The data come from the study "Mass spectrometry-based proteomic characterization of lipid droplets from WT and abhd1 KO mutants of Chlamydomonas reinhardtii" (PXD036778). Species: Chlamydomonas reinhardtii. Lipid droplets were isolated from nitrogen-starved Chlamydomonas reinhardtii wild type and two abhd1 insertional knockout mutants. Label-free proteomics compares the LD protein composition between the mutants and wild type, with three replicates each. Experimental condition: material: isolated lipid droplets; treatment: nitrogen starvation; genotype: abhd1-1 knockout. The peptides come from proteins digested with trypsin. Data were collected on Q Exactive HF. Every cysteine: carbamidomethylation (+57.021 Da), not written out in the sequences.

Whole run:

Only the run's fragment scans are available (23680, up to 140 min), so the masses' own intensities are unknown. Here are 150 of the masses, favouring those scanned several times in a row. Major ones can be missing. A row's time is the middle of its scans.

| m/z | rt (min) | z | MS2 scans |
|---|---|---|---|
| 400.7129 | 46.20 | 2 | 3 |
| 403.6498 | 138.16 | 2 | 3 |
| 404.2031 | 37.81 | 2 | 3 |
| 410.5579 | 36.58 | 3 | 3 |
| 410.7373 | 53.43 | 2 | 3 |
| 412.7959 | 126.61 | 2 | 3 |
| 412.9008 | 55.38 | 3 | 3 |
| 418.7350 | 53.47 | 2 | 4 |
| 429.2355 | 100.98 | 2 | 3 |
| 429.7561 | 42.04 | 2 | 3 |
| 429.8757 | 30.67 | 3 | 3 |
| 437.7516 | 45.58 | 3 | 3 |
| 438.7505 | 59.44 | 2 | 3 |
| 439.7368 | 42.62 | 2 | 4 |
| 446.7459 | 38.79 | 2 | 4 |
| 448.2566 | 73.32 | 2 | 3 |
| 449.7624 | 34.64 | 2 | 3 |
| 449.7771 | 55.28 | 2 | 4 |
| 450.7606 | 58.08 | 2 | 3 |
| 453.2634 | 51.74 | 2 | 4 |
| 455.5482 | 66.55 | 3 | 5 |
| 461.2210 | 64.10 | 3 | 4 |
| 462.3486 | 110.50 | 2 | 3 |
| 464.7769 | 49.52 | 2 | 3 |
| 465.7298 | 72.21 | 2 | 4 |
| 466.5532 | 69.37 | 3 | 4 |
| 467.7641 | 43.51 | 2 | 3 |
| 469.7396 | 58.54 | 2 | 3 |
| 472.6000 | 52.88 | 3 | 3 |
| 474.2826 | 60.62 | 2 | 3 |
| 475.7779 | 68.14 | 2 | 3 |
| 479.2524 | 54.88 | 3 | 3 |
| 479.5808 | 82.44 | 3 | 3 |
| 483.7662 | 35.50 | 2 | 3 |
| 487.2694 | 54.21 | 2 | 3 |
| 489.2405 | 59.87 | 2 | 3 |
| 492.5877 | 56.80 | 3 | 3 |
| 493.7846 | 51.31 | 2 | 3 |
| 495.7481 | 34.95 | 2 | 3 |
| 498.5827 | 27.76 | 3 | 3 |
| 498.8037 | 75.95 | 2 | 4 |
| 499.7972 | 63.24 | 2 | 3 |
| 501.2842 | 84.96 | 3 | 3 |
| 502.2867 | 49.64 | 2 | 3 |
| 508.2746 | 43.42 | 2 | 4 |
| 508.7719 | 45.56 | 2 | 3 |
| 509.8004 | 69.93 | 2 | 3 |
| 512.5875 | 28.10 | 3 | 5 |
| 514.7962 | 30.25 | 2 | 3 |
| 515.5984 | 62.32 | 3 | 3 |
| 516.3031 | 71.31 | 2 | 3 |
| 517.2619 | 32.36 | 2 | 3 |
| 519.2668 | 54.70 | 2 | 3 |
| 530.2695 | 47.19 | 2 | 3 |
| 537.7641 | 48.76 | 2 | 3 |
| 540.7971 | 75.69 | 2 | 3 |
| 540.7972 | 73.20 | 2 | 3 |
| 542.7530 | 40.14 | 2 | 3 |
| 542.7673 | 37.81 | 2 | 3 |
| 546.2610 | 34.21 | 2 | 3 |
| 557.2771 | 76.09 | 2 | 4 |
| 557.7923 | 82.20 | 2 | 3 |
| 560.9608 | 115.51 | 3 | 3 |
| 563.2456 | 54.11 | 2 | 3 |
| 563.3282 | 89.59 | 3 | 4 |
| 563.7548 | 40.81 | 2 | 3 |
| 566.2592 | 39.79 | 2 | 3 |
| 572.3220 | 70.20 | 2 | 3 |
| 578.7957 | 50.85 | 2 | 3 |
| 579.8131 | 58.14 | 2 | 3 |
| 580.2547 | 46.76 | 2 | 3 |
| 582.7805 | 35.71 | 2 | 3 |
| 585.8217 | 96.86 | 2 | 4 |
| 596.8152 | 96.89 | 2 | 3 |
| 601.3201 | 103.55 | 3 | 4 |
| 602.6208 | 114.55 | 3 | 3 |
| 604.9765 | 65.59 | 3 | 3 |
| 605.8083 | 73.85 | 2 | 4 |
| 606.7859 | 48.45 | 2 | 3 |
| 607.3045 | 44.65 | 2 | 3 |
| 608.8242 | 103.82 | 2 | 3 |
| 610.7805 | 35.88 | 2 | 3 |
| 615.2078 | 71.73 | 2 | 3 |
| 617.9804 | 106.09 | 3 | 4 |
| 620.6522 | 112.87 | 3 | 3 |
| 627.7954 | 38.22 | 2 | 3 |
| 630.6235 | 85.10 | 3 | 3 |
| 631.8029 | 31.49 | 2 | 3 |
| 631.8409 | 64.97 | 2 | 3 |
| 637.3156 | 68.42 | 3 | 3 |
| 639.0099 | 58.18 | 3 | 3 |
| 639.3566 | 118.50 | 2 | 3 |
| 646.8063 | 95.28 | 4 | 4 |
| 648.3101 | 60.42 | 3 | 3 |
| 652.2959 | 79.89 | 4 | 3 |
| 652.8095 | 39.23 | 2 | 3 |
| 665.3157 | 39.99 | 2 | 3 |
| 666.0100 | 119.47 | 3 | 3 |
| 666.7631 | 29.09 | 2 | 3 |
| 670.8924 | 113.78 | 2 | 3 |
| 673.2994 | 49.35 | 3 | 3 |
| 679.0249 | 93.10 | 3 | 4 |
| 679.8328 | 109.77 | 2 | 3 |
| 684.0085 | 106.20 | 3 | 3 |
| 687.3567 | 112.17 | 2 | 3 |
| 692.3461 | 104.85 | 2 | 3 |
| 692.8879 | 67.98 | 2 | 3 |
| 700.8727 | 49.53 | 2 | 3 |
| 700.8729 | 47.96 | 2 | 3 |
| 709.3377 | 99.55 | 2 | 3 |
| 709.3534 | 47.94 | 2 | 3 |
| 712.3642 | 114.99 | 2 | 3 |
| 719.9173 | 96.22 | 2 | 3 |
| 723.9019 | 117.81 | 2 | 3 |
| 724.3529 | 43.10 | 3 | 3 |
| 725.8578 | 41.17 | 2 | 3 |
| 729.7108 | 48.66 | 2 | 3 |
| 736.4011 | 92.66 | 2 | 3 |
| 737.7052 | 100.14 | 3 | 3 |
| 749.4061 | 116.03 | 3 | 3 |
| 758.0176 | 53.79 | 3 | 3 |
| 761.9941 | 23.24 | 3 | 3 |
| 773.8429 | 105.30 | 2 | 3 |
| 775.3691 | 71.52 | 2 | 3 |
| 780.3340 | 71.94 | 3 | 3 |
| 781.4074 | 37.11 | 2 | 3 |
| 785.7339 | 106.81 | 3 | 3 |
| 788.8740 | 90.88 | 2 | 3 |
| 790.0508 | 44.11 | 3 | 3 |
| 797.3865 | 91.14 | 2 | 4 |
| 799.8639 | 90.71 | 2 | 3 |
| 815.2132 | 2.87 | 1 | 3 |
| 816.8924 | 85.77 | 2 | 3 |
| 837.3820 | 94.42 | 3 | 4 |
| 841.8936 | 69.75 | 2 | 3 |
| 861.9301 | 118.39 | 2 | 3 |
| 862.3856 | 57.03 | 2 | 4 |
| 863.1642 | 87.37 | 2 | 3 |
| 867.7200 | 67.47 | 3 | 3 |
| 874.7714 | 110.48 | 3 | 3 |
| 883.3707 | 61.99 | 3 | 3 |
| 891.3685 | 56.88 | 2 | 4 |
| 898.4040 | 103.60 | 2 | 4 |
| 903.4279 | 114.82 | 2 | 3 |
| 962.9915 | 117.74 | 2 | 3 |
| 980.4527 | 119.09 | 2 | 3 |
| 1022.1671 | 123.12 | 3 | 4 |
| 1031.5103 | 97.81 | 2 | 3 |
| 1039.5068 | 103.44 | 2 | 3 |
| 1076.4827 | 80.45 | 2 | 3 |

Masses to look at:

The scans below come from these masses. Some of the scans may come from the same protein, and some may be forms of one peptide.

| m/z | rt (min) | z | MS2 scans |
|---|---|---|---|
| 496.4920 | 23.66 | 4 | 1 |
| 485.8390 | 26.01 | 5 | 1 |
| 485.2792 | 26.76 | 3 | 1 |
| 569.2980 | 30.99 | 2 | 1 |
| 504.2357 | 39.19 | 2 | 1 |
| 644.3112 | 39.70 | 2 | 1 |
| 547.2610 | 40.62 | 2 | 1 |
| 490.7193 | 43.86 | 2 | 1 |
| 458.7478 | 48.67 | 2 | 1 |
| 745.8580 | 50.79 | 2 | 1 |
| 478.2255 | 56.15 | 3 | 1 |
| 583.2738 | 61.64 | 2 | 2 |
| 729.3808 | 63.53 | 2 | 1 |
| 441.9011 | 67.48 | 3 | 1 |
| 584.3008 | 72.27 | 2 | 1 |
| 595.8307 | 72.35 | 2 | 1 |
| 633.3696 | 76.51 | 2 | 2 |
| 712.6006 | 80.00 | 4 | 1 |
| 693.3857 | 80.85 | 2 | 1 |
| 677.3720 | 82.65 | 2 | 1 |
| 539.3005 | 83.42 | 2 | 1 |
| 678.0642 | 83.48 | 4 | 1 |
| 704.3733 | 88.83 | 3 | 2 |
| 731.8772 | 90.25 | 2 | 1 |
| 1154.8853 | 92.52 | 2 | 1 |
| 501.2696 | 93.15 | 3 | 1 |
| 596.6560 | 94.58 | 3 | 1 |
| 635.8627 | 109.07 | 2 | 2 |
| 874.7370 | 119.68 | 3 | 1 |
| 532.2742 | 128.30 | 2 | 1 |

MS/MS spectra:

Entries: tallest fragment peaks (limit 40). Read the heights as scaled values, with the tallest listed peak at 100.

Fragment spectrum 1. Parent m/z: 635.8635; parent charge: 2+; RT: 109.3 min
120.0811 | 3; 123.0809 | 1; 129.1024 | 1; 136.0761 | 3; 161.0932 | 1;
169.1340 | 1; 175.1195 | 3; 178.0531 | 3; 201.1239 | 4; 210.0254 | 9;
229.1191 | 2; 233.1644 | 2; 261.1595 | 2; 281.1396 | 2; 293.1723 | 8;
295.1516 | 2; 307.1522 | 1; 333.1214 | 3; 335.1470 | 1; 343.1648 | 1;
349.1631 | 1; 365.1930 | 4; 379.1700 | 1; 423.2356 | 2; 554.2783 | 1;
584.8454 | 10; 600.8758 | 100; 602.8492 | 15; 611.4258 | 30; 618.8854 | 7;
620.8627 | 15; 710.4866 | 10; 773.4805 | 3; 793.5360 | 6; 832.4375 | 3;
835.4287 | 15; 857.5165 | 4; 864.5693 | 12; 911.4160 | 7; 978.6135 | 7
Explained peaks:
175.12 y1 +R
611.43 y5
710.49 y6 +V
857.52 y7 +M[Oxidation]
229.12 b2 +DI
343.16 b3 +N
793.54 y7-CH4SO
864.57 y8-CH4SO
978.61 y9-CH4SO
201.12 a2
Interpretation: DINAM[Oxidation]VPLIIR 99%

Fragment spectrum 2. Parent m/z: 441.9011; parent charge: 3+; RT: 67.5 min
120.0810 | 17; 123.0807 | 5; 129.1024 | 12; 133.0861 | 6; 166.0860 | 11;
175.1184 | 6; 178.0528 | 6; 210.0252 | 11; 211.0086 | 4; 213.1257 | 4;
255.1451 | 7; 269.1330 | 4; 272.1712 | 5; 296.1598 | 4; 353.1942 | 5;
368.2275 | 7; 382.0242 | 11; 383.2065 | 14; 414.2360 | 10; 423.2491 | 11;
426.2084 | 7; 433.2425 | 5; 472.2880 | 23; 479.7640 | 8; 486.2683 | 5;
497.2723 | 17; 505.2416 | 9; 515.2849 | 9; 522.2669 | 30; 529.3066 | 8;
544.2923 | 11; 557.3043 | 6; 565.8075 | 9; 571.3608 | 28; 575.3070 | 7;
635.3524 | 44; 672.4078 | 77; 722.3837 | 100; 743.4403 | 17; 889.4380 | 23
Explained peaks:
166.09 y1 +F
522.27 y4 +REA
635.35 y5 +L
722.38 y6 +S
414.24 b4
515.28 b5 +T
479.76 b9++
544.29 b10++ +E
505.24 y4-NH3
497.27 b5-H2O
486.27 SLRE internal
120.08 imm. F
Interpretation: KLGDTSSLREAF 99%

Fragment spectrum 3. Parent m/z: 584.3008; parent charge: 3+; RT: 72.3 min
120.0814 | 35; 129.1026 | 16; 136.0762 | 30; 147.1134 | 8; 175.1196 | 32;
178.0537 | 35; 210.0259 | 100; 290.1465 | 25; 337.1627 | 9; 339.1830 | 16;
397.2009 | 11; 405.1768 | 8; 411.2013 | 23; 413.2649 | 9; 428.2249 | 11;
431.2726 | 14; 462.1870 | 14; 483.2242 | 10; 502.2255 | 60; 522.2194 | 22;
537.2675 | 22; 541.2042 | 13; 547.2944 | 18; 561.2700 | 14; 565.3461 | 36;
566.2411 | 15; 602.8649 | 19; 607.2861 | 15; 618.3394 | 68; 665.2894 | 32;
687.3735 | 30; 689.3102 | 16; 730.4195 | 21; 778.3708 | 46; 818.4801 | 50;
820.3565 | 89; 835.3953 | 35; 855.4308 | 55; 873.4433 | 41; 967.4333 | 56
Explained peaks:
175.12 y1 +R
290.15 y2 +D
405.18 y3 +D
502.23 y4 +P
665.29 y5 +Y
778.37 y6 +L
873.44 b8
855.43 b8-H2O
136.08 imm. Y
Interpretation: QRAETLSSVLYPDDR as its M+1 isotope 99%

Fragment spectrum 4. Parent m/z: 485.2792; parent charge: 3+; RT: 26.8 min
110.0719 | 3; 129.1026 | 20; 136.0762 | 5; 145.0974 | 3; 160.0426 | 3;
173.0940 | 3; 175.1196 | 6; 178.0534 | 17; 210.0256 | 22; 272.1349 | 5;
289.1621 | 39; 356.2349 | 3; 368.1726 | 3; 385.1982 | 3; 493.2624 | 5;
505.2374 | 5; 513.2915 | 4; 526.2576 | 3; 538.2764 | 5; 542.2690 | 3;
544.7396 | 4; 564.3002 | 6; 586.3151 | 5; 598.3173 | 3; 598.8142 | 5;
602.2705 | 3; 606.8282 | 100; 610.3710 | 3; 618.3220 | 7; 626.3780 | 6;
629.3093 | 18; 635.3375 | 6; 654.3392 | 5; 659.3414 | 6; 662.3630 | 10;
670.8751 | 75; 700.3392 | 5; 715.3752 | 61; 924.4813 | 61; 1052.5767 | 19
Explained peaks:
175.12 y1 +R
289.16 y2 +N
505.24 y4 +TD
618.32 y5 +L
715.38 y6 +P
606.83 y10++
670.88 y11++ +K
626.38 b5
272.13 y2-NH3
598.32 y10-NH3++
662.36 y11-NH3++
385.20 NNR internal
513.29 KNNR internal
Interpretation: IKNNRIPLTDNR 99%

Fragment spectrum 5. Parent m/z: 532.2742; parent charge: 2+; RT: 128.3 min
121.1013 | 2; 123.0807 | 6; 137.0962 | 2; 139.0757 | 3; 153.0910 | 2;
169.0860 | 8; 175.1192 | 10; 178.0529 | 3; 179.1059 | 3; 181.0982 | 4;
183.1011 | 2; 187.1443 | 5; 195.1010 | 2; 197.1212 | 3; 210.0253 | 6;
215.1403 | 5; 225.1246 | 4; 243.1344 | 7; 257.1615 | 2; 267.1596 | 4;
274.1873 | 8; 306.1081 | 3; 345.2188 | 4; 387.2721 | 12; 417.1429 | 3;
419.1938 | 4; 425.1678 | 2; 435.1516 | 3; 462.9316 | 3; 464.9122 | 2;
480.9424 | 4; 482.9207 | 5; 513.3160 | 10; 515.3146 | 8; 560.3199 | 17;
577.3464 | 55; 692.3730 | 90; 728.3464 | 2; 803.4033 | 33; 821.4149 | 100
Explained peaks:
175.12 y1 +R
692.37 y5
821.41 y6 +E
243.13 b2 +LE
803.40 y6-H2O
225.12 b2-H2O
215.14 a2
Interpretation: LEELM[Oxidation]KER 75%; else anything else 25%

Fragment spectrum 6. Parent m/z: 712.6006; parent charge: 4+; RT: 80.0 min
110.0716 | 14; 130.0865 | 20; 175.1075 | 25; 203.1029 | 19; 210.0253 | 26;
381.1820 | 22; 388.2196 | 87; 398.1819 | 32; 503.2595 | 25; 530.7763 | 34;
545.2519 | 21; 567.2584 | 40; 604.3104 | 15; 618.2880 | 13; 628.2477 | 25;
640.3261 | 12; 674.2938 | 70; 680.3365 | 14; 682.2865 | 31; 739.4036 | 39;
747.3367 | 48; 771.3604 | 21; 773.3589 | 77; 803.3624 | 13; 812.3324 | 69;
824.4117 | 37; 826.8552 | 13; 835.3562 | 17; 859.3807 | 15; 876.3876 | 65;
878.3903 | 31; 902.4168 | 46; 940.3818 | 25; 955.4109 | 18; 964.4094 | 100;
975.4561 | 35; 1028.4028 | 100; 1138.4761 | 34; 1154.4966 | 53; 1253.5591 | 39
Explained peaks:
388.22 y4
771.36 y15++
824.41 b8
530.78 b10++ +VH
604.31 b11++ +F
130.09 y1-NH3
747.34 y7-NH3
1253.56 y11-H2O
110.07 imm. H
Interpretation: [Acetyl]-AAPVKAEDVHFVGAAAQQHNNFDPSGK 60%; else anything else 40%

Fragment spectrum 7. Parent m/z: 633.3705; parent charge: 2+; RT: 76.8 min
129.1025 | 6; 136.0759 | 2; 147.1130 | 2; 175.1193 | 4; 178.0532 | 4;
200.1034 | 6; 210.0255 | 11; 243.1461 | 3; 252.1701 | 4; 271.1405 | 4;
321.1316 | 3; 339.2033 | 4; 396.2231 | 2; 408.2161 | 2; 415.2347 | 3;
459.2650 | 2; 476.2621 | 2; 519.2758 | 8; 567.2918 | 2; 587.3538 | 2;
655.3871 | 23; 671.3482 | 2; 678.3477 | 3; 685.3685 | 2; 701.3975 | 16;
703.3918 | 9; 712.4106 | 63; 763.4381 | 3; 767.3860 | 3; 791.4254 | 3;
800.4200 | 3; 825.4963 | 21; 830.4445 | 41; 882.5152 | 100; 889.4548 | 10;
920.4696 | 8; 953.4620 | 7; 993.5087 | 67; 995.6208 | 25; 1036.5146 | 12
Explained peaks:
175.12 y1 +R
459.27 y5
655.39 y7 +PV
712.41 y8 +G
825.50 y9 +L
882.52 y10 +G
200.10 b3 +AAG
271.14 b4 +A
243.15 a4
339.20 PVAA internal
Interpretation: AAGALGLGPVAAAAR 99%

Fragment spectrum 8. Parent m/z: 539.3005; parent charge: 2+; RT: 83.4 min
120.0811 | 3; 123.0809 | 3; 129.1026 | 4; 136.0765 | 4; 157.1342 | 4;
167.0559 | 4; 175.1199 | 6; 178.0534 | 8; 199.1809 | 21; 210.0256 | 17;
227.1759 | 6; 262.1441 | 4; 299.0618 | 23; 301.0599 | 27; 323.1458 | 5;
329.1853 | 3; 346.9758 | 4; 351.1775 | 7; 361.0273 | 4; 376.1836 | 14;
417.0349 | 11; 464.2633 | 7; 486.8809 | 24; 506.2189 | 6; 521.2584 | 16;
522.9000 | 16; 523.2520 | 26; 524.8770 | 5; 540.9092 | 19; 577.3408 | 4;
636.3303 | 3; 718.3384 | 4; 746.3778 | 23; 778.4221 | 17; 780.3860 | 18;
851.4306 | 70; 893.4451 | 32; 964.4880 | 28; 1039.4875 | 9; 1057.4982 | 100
Explained peaks:
262.14 y2 +DK
376.18 y3 +N
523.25 y4 +F
636.33 y5 +I
780.39 y7 +GS
851.43 y8 +A
227.18 b2 +LL
129.10 y1-H2O
506.22 y4-NH3
199.18 a2
329.19 LAGS internal
120.08 imm. F
Interpretation: LLAGSIFNDK 99%

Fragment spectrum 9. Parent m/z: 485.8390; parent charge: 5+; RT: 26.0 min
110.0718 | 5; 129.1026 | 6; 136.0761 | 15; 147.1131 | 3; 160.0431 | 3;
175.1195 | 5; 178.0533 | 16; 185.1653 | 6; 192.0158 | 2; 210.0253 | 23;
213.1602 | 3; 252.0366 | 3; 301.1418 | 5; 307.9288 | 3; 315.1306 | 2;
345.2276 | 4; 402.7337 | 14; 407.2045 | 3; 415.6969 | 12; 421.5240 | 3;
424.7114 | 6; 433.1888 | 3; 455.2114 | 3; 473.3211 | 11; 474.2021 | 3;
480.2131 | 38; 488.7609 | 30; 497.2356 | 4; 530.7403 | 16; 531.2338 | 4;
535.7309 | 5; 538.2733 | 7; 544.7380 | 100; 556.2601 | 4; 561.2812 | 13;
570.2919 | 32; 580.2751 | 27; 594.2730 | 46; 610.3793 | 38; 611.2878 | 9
Explained peaks:
147.11 y1 +K
473.32 y4 +GLR
610.38 y5 +H
402.73 y7++ +GH
488.76 y9++ +GD
570.29 y10++ +Y
315.13 b4
415.70 b8++
480.21 b9++ +E
544.74 b10++ +E
594.27 b11++ +V
129.10 y1-H2O
561.28 y10-H2O++
535.73 b10-H2O++
110.07 imm. H
136.08 imm. Y
Interpretation: GGAEKYSHEEVVYGDGHHGLRK 99%

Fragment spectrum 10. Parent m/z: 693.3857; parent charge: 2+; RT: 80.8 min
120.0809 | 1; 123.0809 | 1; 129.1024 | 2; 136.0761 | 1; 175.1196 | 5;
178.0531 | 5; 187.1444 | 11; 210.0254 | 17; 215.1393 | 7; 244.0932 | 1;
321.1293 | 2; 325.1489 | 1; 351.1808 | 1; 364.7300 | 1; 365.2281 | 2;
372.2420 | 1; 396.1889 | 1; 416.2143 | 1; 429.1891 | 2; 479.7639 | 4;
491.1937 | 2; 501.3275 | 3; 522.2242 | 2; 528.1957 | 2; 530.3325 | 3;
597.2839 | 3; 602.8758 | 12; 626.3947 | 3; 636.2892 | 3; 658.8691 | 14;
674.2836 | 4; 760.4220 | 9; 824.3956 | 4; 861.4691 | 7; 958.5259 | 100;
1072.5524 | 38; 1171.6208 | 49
Explained peaks:
175.12 y1 +R
530.33 y4 +ELI
760.42 y6 +TE
861.47 y7 +T
958.53 y8 +P
479.76 y8++
1171.62 y10 +VN
215.14 b2 +TI
187.14 a2
Interpretation: TIVNPTTEELIR 99%

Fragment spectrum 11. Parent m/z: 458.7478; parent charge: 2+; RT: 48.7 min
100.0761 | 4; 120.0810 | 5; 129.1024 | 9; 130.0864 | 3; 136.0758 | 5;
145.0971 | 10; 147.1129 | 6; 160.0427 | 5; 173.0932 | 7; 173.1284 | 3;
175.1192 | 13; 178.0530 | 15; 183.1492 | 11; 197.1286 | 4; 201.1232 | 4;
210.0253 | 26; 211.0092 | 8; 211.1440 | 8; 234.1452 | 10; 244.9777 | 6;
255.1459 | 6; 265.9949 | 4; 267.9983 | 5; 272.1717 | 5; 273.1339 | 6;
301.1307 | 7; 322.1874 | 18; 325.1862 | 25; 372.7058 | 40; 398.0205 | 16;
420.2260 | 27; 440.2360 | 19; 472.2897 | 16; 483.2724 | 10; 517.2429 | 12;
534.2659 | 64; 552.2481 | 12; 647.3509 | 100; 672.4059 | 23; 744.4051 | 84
Explained peaks:
147.11 y1 +K
234.15 y2 +S
420.23 y3 +W
534.27 y4 +N
647.35 y5 +L
744.41 y6 +P
372.71 y6++
173.09 b2 +AT
129.10 y1-H2O
130.09 y1-NH3
517.24 y4-NH3
145.10 a2
183.15 PL-CO internal
211.14 PL internal
273.13 NW-CO internal
301.13 NW internal
325.19 PLN internal
Interpretation: ATPLNWSK 99%

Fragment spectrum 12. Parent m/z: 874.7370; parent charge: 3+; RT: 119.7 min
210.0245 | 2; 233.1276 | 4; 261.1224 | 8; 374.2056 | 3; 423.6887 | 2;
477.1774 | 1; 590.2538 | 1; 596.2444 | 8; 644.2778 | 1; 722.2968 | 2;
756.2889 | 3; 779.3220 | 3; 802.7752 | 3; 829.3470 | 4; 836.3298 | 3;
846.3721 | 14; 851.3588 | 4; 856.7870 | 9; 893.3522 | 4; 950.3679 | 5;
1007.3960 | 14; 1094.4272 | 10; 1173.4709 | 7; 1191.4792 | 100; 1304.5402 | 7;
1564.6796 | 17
Explained peaks:
722.30 y8
836.33 y10 +GG
893.35 y11 +G
950.37 y12 +G
1007.40 y13 +G
1094.43 y14 +S
1191.48 y15 +P
596.24 y15++
1564.68 y18 +PYL
477.18 b4
590.25 b5 +L
846.37 b8 +ANA
1173.47 y15-H2O
829.35 b8-NH3
233.13 PY-CO internal
261.12 PY internal
374.21 PYL internal
Interpretation: SM[Oxidation]QNLANALVPYLPSGGGGGGGGDDSSK 90%

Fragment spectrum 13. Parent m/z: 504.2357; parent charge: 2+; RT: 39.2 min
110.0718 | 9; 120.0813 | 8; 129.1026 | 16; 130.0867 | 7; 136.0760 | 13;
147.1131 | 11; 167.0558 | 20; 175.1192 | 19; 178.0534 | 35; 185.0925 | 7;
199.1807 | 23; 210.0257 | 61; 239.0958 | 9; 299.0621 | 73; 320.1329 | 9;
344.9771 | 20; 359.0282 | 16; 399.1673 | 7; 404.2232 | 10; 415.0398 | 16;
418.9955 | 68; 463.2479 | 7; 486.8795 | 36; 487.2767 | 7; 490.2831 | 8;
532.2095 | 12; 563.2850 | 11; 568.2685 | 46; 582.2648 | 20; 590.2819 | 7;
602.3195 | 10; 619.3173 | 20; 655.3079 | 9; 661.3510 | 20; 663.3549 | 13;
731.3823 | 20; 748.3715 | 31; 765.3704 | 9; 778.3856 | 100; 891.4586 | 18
Explained peaks:
175.12 y1 +R
490.28 y4 +AMI
619.32 y5 +E
748.37 y6 +E
Interpretation: QMEEAMIR 90%

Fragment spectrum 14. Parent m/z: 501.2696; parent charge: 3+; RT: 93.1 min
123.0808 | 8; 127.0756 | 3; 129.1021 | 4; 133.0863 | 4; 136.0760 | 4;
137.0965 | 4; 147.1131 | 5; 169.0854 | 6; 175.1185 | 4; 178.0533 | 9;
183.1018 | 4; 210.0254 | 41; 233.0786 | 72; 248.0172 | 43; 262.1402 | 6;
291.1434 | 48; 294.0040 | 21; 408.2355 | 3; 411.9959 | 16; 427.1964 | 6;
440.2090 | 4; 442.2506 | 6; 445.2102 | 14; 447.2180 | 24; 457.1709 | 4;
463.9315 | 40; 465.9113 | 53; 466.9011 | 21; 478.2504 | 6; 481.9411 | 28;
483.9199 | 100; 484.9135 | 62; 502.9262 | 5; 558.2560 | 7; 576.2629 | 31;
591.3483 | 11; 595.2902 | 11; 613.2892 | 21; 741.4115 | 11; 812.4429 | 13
Explained peaks: none made
Interpretation: unassigned

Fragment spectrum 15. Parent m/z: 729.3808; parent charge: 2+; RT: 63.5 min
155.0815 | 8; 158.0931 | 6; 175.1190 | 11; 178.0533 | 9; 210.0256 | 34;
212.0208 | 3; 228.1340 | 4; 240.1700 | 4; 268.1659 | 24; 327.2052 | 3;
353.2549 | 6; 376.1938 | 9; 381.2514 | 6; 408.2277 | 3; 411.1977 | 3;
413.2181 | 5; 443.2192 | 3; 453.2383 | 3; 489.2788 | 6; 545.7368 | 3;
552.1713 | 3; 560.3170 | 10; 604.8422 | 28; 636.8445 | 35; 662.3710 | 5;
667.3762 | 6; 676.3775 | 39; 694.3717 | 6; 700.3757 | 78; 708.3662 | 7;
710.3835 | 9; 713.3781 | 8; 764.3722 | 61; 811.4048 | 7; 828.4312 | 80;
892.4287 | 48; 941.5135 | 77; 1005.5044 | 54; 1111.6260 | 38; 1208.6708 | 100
Explained peaks:
175.12 y1 +R
376.19 y3 +SN
489.28 y4 +L
560.32 y5 +A
764.37 y7 +GM[Oxidation]
892.43 y8 +Q
1005.50 y9 +L
636.84 y12++ +PGL
453.24 b5
700.38 y7-CH4SO
828.43 y8-CH4SO
941.51 y9-CH4SO
1111.63 y11-CH4SO
1208.67 y12-CH4SO
604.84 y12-CH4SO++
676.38 b7-H2O
158.09 a2
268.17 PGL internal
381.25 PGLL internal
Interpretation: NAPGLLQGM[Oxidation]ALSNR 99%

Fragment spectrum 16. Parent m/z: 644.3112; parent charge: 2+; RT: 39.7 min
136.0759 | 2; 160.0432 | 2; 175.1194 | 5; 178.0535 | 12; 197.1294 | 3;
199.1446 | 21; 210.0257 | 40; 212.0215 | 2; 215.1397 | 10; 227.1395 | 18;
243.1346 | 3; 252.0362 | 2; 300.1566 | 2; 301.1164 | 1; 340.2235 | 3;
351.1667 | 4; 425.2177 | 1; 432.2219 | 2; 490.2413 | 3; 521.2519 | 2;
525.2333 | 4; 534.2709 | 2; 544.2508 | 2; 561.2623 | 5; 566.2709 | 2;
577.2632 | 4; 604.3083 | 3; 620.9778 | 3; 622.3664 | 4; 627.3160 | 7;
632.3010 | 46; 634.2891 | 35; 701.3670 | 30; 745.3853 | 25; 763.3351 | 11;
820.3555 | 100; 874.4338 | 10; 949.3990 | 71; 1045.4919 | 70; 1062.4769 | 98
Explained peaks:
175.12 y1 +R
432.22 y3 +QE
561.26 y4 +E
632.30 y5 +A
745.39 y6 +L
874.43 y7 +E
1045.49 y9 +GN
243.13 b2 +EI
300.16 b3 +G
525.23 b5-H2O
215.14 a2
301.12 GNE internal
Interpretation: EIGNELAEQER 99%

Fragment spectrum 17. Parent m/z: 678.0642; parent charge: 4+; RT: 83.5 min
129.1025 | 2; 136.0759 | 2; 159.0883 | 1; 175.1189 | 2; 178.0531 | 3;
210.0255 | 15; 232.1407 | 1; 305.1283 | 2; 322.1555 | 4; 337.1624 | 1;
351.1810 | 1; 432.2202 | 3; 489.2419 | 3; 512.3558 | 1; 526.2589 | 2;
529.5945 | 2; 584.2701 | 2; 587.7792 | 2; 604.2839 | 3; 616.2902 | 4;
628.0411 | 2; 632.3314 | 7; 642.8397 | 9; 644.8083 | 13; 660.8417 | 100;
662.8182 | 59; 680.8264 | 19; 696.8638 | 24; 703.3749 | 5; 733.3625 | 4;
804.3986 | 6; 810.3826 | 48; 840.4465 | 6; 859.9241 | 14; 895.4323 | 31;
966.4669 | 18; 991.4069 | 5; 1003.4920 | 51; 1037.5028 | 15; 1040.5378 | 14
Explained peaks:
175.12 y1 +R
232.14 y2 +G
489.24 y4 +QE
966.47 y8
1037.50 y9 +A
587.78 y10++ +H
616.29 y11++ +G
810.38 y14++ +GW[Dioxidation]L
859.92 y15++ +V
895.43 y16++ +A
991.41 b11
Interpretation: TGAM[Oxidation]NSGDGIAVGW[Dioxidation]LGHASFKDQEGR 40%; else anything else 60%

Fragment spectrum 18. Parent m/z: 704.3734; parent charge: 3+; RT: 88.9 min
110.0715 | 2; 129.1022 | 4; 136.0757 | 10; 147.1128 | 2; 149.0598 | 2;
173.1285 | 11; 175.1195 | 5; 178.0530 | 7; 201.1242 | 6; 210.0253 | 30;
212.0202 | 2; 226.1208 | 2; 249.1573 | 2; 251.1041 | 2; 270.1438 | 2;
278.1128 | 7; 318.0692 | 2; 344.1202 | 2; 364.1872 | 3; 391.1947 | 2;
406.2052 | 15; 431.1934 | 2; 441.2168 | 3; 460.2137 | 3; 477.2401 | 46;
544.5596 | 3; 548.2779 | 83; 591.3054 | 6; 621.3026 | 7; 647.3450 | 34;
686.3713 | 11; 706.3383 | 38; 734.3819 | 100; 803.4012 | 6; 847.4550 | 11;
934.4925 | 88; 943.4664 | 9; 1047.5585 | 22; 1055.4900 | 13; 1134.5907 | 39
Explained peaks:
175.12 y1 +R
406.21 y4 +GSS
477.24 y5 +A
548.28 y6 +A
647.35 y7 +V
734.38 y8 +S
847.46 y9 +I
934.49 y10 +S
1047.56 y11 +I
1134.59 y12 +S
201.12 b2 +SL
364.19 b3 +Y
591.31 b5 +NL
460.21 b4-H2O
173.13 a2
278.11 YN internal
391.19 LYN internal
136.08 imm. Y
Interpretation: SLYNLGSNKSISISVAAGSSR 99%

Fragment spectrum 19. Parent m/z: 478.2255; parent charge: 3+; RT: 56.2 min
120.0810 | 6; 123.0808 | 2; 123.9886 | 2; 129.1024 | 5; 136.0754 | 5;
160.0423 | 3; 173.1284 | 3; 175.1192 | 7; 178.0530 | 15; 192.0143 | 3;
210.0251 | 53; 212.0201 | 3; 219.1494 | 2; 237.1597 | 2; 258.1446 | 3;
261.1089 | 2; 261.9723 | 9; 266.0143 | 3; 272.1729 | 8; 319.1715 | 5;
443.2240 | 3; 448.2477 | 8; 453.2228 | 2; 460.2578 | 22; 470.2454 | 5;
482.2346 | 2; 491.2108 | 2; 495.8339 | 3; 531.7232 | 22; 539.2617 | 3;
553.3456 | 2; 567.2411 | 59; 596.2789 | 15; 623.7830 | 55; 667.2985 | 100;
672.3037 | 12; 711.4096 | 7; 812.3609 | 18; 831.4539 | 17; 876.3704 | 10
Explained peaks:
175.12 y1 +R
470.25 y4 +SAH
672.30 y6 +SD
876.37 y8 +GM[Oxidation]
531.72 y9++ +W
258.14 b3 +SGL
453.22 y4-NH3
812.36 y8-CH4SO
Interpretation: SGLLWGM[Oxidation]SDSAHR 85%; else anything else 15%

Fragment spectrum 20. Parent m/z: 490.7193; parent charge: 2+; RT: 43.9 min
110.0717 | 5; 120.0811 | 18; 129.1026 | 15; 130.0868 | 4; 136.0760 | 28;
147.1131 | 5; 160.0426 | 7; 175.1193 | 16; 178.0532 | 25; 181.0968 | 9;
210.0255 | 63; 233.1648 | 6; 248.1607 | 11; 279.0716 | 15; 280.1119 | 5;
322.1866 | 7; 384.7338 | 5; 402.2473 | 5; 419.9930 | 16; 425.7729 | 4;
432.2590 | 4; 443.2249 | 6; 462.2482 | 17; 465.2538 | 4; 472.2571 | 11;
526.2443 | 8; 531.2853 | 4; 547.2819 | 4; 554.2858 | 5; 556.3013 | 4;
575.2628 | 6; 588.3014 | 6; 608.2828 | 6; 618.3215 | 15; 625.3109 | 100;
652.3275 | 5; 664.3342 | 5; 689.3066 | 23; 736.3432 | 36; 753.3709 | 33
Explained peaks:
175.12 y1 +R
322.19 y2 +F
526.24 y4 +GM[Oxidation]
689.31 y5 +Y
462.25 y4-CH4SO
625.31 y5-CH4SO
753.37 y6-CH4SO
120.08 imm. F
136.08 imm. Y
Interpretation: YQYGM[Oxidation]FR 75%; else anything else 25%

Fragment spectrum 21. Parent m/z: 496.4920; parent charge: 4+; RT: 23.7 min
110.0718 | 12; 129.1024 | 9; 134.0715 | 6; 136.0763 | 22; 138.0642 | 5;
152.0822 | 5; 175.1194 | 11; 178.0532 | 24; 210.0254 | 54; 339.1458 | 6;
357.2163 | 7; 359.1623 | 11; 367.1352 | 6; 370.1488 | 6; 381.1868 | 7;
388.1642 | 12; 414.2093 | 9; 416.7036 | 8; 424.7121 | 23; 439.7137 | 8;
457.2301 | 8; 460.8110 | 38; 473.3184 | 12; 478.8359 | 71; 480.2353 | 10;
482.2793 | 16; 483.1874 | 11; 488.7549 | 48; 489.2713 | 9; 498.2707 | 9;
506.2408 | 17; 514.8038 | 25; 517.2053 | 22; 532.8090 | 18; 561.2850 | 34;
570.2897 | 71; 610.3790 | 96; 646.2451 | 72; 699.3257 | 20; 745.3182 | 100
Relative to scan 9, this peptide measures about 442.22 Da lighter. Recurring here: that scan's y4, y5, y9++ and y10++.
Explained peaks:
473.32 y4
610.38 y5 +H
488.75 y9++
570.29 y10++ +Y
388.16 b3 +YSH
517.21 b4 +E
646.25 b5 +E
745.32 b6 +V
129.10 y1-H2O
480.24 y9-NH3++
561.29 y10-H2O++
370.15 b3-H2O
367.14 GDGH internal
457.23 EEVV internal
483.19 SHEE internal
110.07 imm. H
136.08 imm. Y
Interpretation: YSHEEVVYGDGHHGLRK 99%

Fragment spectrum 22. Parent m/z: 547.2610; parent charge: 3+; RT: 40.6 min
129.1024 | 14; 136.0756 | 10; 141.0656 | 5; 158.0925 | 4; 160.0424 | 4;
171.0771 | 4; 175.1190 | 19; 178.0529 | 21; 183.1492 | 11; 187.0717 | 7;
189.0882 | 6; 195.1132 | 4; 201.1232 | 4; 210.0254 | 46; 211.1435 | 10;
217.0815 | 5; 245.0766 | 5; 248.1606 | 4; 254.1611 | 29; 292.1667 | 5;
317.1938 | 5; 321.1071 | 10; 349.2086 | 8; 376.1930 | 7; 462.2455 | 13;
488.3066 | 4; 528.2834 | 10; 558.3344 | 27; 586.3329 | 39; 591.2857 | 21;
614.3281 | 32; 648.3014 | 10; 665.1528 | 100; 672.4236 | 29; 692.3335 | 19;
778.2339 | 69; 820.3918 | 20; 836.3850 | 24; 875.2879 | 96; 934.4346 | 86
Explained peaks:
175.12 y1 +R
462.25 y3 +WT
591.29 y4 +E
692.33 y5 +T
934.43 y7 +NQ
187.07 b2 +AD
820.39 b7
158.09 y1-NH3
136.08 imm. Y
Interpretation: ADEVYKNQTEWTR 99%

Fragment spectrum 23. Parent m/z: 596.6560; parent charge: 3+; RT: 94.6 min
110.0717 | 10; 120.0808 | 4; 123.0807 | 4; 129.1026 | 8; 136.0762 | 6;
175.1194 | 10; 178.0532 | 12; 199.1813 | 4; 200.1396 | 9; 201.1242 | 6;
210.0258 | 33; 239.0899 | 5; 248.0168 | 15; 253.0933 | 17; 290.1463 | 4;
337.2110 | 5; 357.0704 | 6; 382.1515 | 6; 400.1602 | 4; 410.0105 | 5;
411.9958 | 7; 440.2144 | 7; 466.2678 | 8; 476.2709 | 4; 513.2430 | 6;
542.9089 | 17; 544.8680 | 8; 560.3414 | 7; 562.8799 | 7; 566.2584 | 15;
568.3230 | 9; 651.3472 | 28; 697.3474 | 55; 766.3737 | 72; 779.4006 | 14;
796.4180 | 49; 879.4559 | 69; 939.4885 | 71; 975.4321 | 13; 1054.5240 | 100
Explained peaks:
466.27 y4
651.35 y6 +GQ
766.37 y7 +D
879.46 y8 +I
697.35 b6
796.42 b7 +V
129.10 y1-H2O
779.40 b7-NH3
201.12 a2
440.21 PENV internal
136.08 imm. Y
Interpretation: DLKPENVLIDGQGYVK 90%

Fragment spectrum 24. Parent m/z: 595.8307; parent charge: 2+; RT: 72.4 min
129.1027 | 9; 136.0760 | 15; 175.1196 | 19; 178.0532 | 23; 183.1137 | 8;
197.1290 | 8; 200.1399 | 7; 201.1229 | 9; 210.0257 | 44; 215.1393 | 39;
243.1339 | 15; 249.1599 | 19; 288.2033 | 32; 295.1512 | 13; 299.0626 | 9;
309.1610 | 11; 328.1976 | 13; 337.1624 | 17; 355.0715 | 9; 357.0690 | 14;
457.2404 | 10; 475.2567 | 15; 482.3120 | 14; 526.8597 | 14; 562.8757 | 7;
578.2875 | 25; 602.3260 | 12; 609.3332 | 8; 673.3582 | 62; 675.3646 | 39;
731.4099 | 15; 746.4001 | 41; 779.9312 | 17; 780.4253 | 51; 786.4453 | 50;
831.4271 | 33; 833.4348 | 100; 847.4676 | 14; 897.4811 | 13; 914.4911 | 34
Explained peaks:
175.12 y1 +R
288.20 y2 +I
602.33 y5 +AQD
673.36 y6 +A
786.45 y7 +L
914.49 y8 +Q
897.48 y8-NH3
249.16 a2
136.08 imm. Y
Interpretation: YLQLAAQDIR 99%

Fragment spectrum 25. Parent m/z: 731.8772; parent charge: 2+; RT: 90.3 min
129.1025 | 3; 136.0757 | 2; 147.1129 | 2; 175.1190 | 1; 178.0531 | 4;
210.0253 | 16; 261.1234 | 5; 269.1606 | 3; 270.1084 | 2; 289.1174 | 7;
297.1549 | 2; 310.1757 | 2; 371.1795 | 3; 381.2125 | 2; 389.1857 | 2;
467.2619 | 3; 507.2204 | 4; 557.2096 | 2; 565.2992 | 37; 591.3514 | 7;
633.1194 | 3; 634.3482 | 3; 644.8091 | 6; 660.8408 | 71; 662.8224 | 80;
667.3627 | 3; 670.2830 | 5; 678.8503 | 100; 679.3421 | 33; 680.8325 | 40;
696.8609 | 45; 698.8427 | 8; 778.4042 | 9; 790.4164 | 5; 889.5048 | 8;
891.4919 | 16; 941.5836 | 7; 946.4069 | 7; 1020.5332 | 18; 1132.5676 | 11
Explained peaks:
147.11 y1 +K
310.18 y2 +Y
381.21 y3 +A
565.30 y5 +PS
679.34 y6 +N
778.40 y7 +V
891.49 y8 +L
1020.53 y9 +E
129.10 y1-H2O
297.15 b4-H2O
136.08 imm. Y
Interpretation: GGSIQELVNPSAYK 99%

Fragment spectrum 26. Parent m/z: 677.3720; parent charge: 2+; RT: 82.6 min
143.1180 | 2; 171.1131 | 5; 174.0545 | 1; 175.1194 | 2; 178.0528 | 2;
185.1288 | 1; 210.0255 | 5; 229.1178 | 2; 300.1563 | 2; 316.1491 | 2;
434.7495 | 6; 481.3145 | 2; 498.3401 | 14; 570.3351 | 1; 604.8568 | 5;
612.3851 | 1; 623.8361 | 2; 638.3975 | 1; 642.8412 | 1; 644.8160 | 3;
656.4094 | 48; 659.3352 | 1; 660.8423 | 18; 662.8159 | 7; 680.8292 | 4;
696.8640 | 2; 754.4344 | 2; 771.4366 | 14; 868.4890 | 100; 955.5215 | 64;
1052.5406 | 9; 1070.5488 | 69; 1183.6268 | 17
Explained peaks:
175.12 y1 +R
498.34 y4 +PLI
656.41 y6 +GT
771.44 y7 +D
868.49 y8 +P
434.75 y8++
955.52 y9 +S
1070.55 y10 +D
1183.63 y11 +L
171.11 b2 +VA
481.31 y4-NH3
638.40 y6-H2O
1052.54 y10-H2O
143.12 a2
185.13 AL internal
229.12 LD internal
300.16 ALD internal
316.15 LDS internal
Interpretation: VALDSPDGTPLIR 99%

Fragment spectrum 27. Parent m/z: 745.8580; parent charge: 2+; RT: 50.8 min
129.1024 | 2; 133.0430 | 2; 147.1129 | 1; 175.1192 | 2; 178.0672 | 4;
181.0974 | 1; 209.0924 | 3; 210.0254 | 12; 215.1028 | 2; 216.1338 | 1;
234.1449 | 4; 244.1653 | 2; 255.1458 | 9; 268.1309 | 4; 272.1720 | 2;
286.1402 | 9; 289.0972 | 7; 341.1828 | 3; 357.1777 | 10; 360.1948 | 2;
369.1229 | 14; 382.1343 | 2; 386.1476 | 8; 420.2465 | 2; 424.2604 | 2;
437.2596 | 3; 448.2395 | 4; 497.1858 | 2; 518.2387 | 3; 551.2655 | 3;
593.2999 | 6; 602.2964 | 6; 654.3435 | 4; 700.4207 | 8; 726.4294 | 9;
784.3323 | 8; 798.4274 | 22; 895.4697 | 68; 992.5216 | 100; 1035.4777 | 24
Explained peaks:
147.11 y1 +K
234.14 y2 +S
420.25 y4 +SV
654.34 y6 +YA
1035.48 y9 +HED
518.24 y9++
215.10 b2 +[Acetyl]-AT
286.14 b3 +A
357.18 b4 +A
593.30 b6 +VH
129.10 y1-H2O
216.13 y2-H2O
268.13 b3-H2O
Interpretation: [Acetyl]-ATAAVHEDYASVSK 99%

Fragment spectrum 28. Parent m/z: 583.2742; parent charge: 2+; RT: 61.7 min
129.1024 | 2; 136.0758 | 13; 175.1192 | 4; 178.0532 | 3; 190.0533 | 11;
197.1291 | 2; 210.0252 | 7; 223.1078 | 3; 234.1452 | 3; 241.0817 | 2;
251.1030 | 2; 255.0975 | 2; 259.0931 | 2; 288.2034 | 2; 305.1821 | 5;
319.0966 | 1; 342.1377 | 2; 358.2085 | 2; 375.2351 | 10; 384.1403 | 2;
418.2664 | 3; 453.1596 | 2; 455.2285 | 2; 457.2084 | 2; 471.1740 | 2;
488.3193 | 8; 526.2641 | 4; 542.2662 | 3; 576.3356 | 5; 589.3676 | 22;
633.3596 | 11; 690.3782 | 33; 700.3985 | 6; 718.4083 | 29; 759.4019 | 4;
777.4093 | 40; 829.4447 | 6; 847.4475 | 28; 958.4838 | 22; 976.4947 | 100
Explained peaks:
175.12 y1 +R
288.20 y2 +I
375.24 y3 +S
488.32 y4 +I
589.37 y5 +T
718.41 y6 +E
847.45 y7 +E
976.49 y8 +E
190.05 b1 +[Acetyl]-M[Oxidation]
319.10 b2 +E
358.21 y3-NH3
700.40 y6-H2O
829.44 y7-H2O
958.48 y8-H2O
255.10 b2-CH4SO
384.14 b3-CH4SO
241.08 EE-H2O internal
259.09 EE internal
Interpretation: [Acetyl]-M[Oxidation]EEETISIR 99%

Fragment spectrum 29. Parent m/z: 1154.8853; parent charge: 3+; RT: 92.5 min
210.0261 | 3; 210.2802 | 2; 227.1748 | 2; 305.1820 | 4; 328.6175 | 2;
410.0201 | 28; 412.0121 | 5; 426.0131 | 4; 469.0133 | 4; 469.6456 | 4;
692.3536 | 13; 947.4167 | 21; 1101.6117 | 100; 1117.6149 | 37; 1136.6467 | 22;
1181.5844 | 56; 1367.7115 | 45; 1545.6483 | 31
Explained peaks:
305.18 y3 +ASK
692.35 y7
1181.58 y12
1367.71 y14 +SV
227.17 b2 +LL
947.42 b17++
Interpretation: LLEGEECRM[Oxidation]SGDLSSNVTVSVTSSTISSNVASK as its M+2 isotope 60%; else anything else 40%

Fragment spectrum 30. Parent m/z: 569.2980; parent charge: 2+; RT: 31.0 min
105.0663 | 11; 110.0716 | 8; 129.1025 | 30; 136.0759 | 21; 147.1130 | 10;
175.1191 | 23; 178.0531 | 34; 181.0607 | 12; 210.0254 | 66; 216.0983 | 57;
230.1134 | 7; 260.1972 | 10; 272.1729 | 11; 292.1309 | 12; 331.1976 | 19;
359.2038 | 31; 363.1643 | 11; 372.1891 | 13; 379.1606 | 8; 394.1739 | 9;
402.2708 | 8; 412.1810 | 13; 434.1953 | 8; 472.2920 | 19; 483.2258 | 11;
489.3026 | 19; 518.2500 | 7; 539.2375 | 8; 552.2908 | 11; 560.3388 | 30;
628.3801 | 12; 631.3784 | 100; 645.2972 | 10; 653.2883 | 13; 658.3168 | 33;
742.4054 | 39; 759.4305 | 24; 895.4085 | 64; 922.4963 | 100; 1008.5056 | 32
Explained peaks:
147.11 y1 +K
260.20 y2 +I
402.27 y4 +AA
489.30 y5 +S
560.34 y6 +A
631.38 y7 +A
759.43 y8 +Q
922.50 y9 +Y
216.10 b2 +SQ
379.16 b3 +Y
129.10 y1-H2O
742.41 y8-NH3
230.11 AAS internal
292.13 QY internal
363.16 YQA internal
136.08 imm. Y
Interpretation: SQYQAASAAIK 99%

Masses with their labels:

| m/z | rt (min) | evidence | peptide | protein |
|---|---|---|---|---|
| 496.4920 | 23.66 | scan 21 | YSHEEVVYGDGHHGLRK | Uncharacterized protein (A8IU42) |
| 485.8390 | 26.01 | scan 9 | GGAEKYSHEEVVYGDGHHGLRK | Uncharacterized protein (A8IU42) |
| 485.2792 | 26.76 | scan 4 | IKNNRIPLTDNR | 60S ribosomal protein L7 (A0A2K3D598) |
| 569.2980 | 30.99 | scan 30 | SQYQAASAAIK | J domain-containing protein (A0A2K3DMQ4) |
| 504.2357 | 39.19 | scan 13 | QMEEAMIR | J domain-containing protein (A0A2K3DMQ4) |
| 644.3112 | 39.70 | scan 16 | EIGNELAEQER | Syntaxin 6 (Q8S4W5) |
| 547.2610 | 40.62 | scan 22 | ADEVYKNQTEWTR | Alpha-1,4 glucan phosphorylase (A8IYK1) |
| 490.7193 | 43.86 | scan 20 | YQYGM[Oxidation]FR (uncertain) | Alpha-1,4 glucan phosphorylase (A8IYK1), if the peptide is right |
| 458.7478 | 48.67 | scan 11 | ATPLNWSK | Pherophorin-C2 protein (Q3HTK5) |
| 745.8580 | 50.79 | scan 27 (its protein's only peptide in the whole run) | [Acetyl]-ATAAVHEDYASVSK | NAD-dependent epimerase/dehydratase domain-containing protein (A8HPS2) (rests on one peptide) |
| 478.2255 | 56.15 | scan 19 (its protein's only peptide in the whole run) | SGLLWGM[Oxidation]SDSAHR | NADH:ubiquinone oxidoreductase 20,9 kD-like subunit (Q6UP28) (rests on one peptide) |
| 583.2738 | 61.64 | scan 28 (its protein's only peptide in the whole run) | [Acetyl]-M[Oxidation]EEETISIR | Uncharacterized protein (A8HXJ7) (rests on one peptide) |
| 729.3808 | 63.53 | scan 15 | NAPGLLQGM[Oxidation]ALSNR | AB hydrolase-1 domain-containing protein (A0A2K3CVL0) |
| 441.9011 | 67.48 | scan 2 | KLGDTSSLREAF | psbB |
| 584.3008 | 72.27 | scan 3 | QRAETLSSVLYPDDR as its M+1 isotope | Alpha-1,4 glucan phosphorylase (A8IYK1) |
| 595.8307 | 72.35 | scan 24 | YLQLAAQDIR | Golgi apparatus protein 1 (A0A2K3D2H8) |
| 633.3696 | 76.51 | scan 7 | AAGALGLGPVAAAAR | AB hydrolase-1 domain-containing protein (A0A2K3CVL0) |
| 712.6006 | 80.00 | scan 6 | [Acetyl]-AAPVKAEDVHFVGAAAQQHNNFDPSGK (uncertain) | Uncharacterized protein (A0A2K3E399), if the peptide is right |
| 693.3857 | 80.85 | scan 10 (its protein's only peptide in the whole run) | TIVNPTTEELIR | PNPLA domain-containing protein (A0A2K3CNU4) (rests on one peptide) |
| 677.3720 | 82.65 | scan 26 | VALDSPDGTPLIR | ABC transporter domain-containing protein (A0A2K3CWL4) |
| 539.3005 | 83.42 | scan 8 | LLAGSIFNDK | CPKG1 |
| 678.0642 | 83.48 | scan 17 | TGAM[Oxidation]NSGDGIAVGW[Dioxidation]LGHASFKDQEGR (only a guess) | psbB, if the peptide is right |
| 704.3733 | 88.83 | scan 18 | SLYNLGSNKSISISVAAGSSR | - |
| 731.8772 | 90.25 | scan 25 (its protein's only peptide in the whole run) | GGSIQELVNPSAYK | ER membrane protein complex subunit 6 (A0A2K3CXG5) (rests on one peptide) |
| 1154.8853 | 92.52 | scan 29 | LLEGEECRM[Oxidation]SGDLSSNVTVSVTSSTISSNVASK as its M+2 isotope (uncertain) | KRT2 of Homo sapiens (or a close relative), a contaminant, if the peptide is right |
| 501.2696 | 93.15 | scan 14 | not assigned | - |
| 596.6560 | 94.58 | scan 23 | DLKPENVLIDGQGYVK | cGMP-dependent protein kinase (A8JDQ7) |
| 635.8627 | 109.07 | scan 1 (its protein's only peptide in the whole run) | DINAM[Oxidation]VPLIIR | Elongation factor 3 (A8ISZ1) (rests on one peptide) |
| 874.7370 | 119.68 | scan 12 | SM[Oxidation]QNLANALVPYLPSGGGGGGGGDDSSK | Uncharacterized protein (A0A2K3E399) |
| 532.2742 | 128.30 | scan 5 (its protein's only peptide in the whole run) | LEELM[Oxidation]KER (uncertain) | Uncharacterized protein (A0A2K3CV53), if the peptide is right (rests on one peptide) |

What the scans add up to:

- Scans 3 and 22: 2 peptides of Alpha-1,4 glucan phosphorylase (CHLRE_12g552200v5, A8IYK1). These scans cover residues 440-454 and 951-963 of its 1010 residues. Scan 20 may belong here too.
- Scans 7 and 15: 2 peptides of AB hydrolase-1 domain-containing protein (CHLRE_16g673553v5, A0A2K3CVL0). These scans cover residues 131-144 and 170-184 of its 373 residues.
- Scans 9 and 21: 2 peptides of Uncharacterized protein (CHLRE_07g349350v5, A8IU42). These scans cover residues 27-48 of its 101 residues.
- Scans 13 and 30: 2 peptides of J domain-containing protein (CHLRE_06g260350v5, A0A2K3DMQ4). These scans cover residues 359-369 and 532-539 of its 563 residues.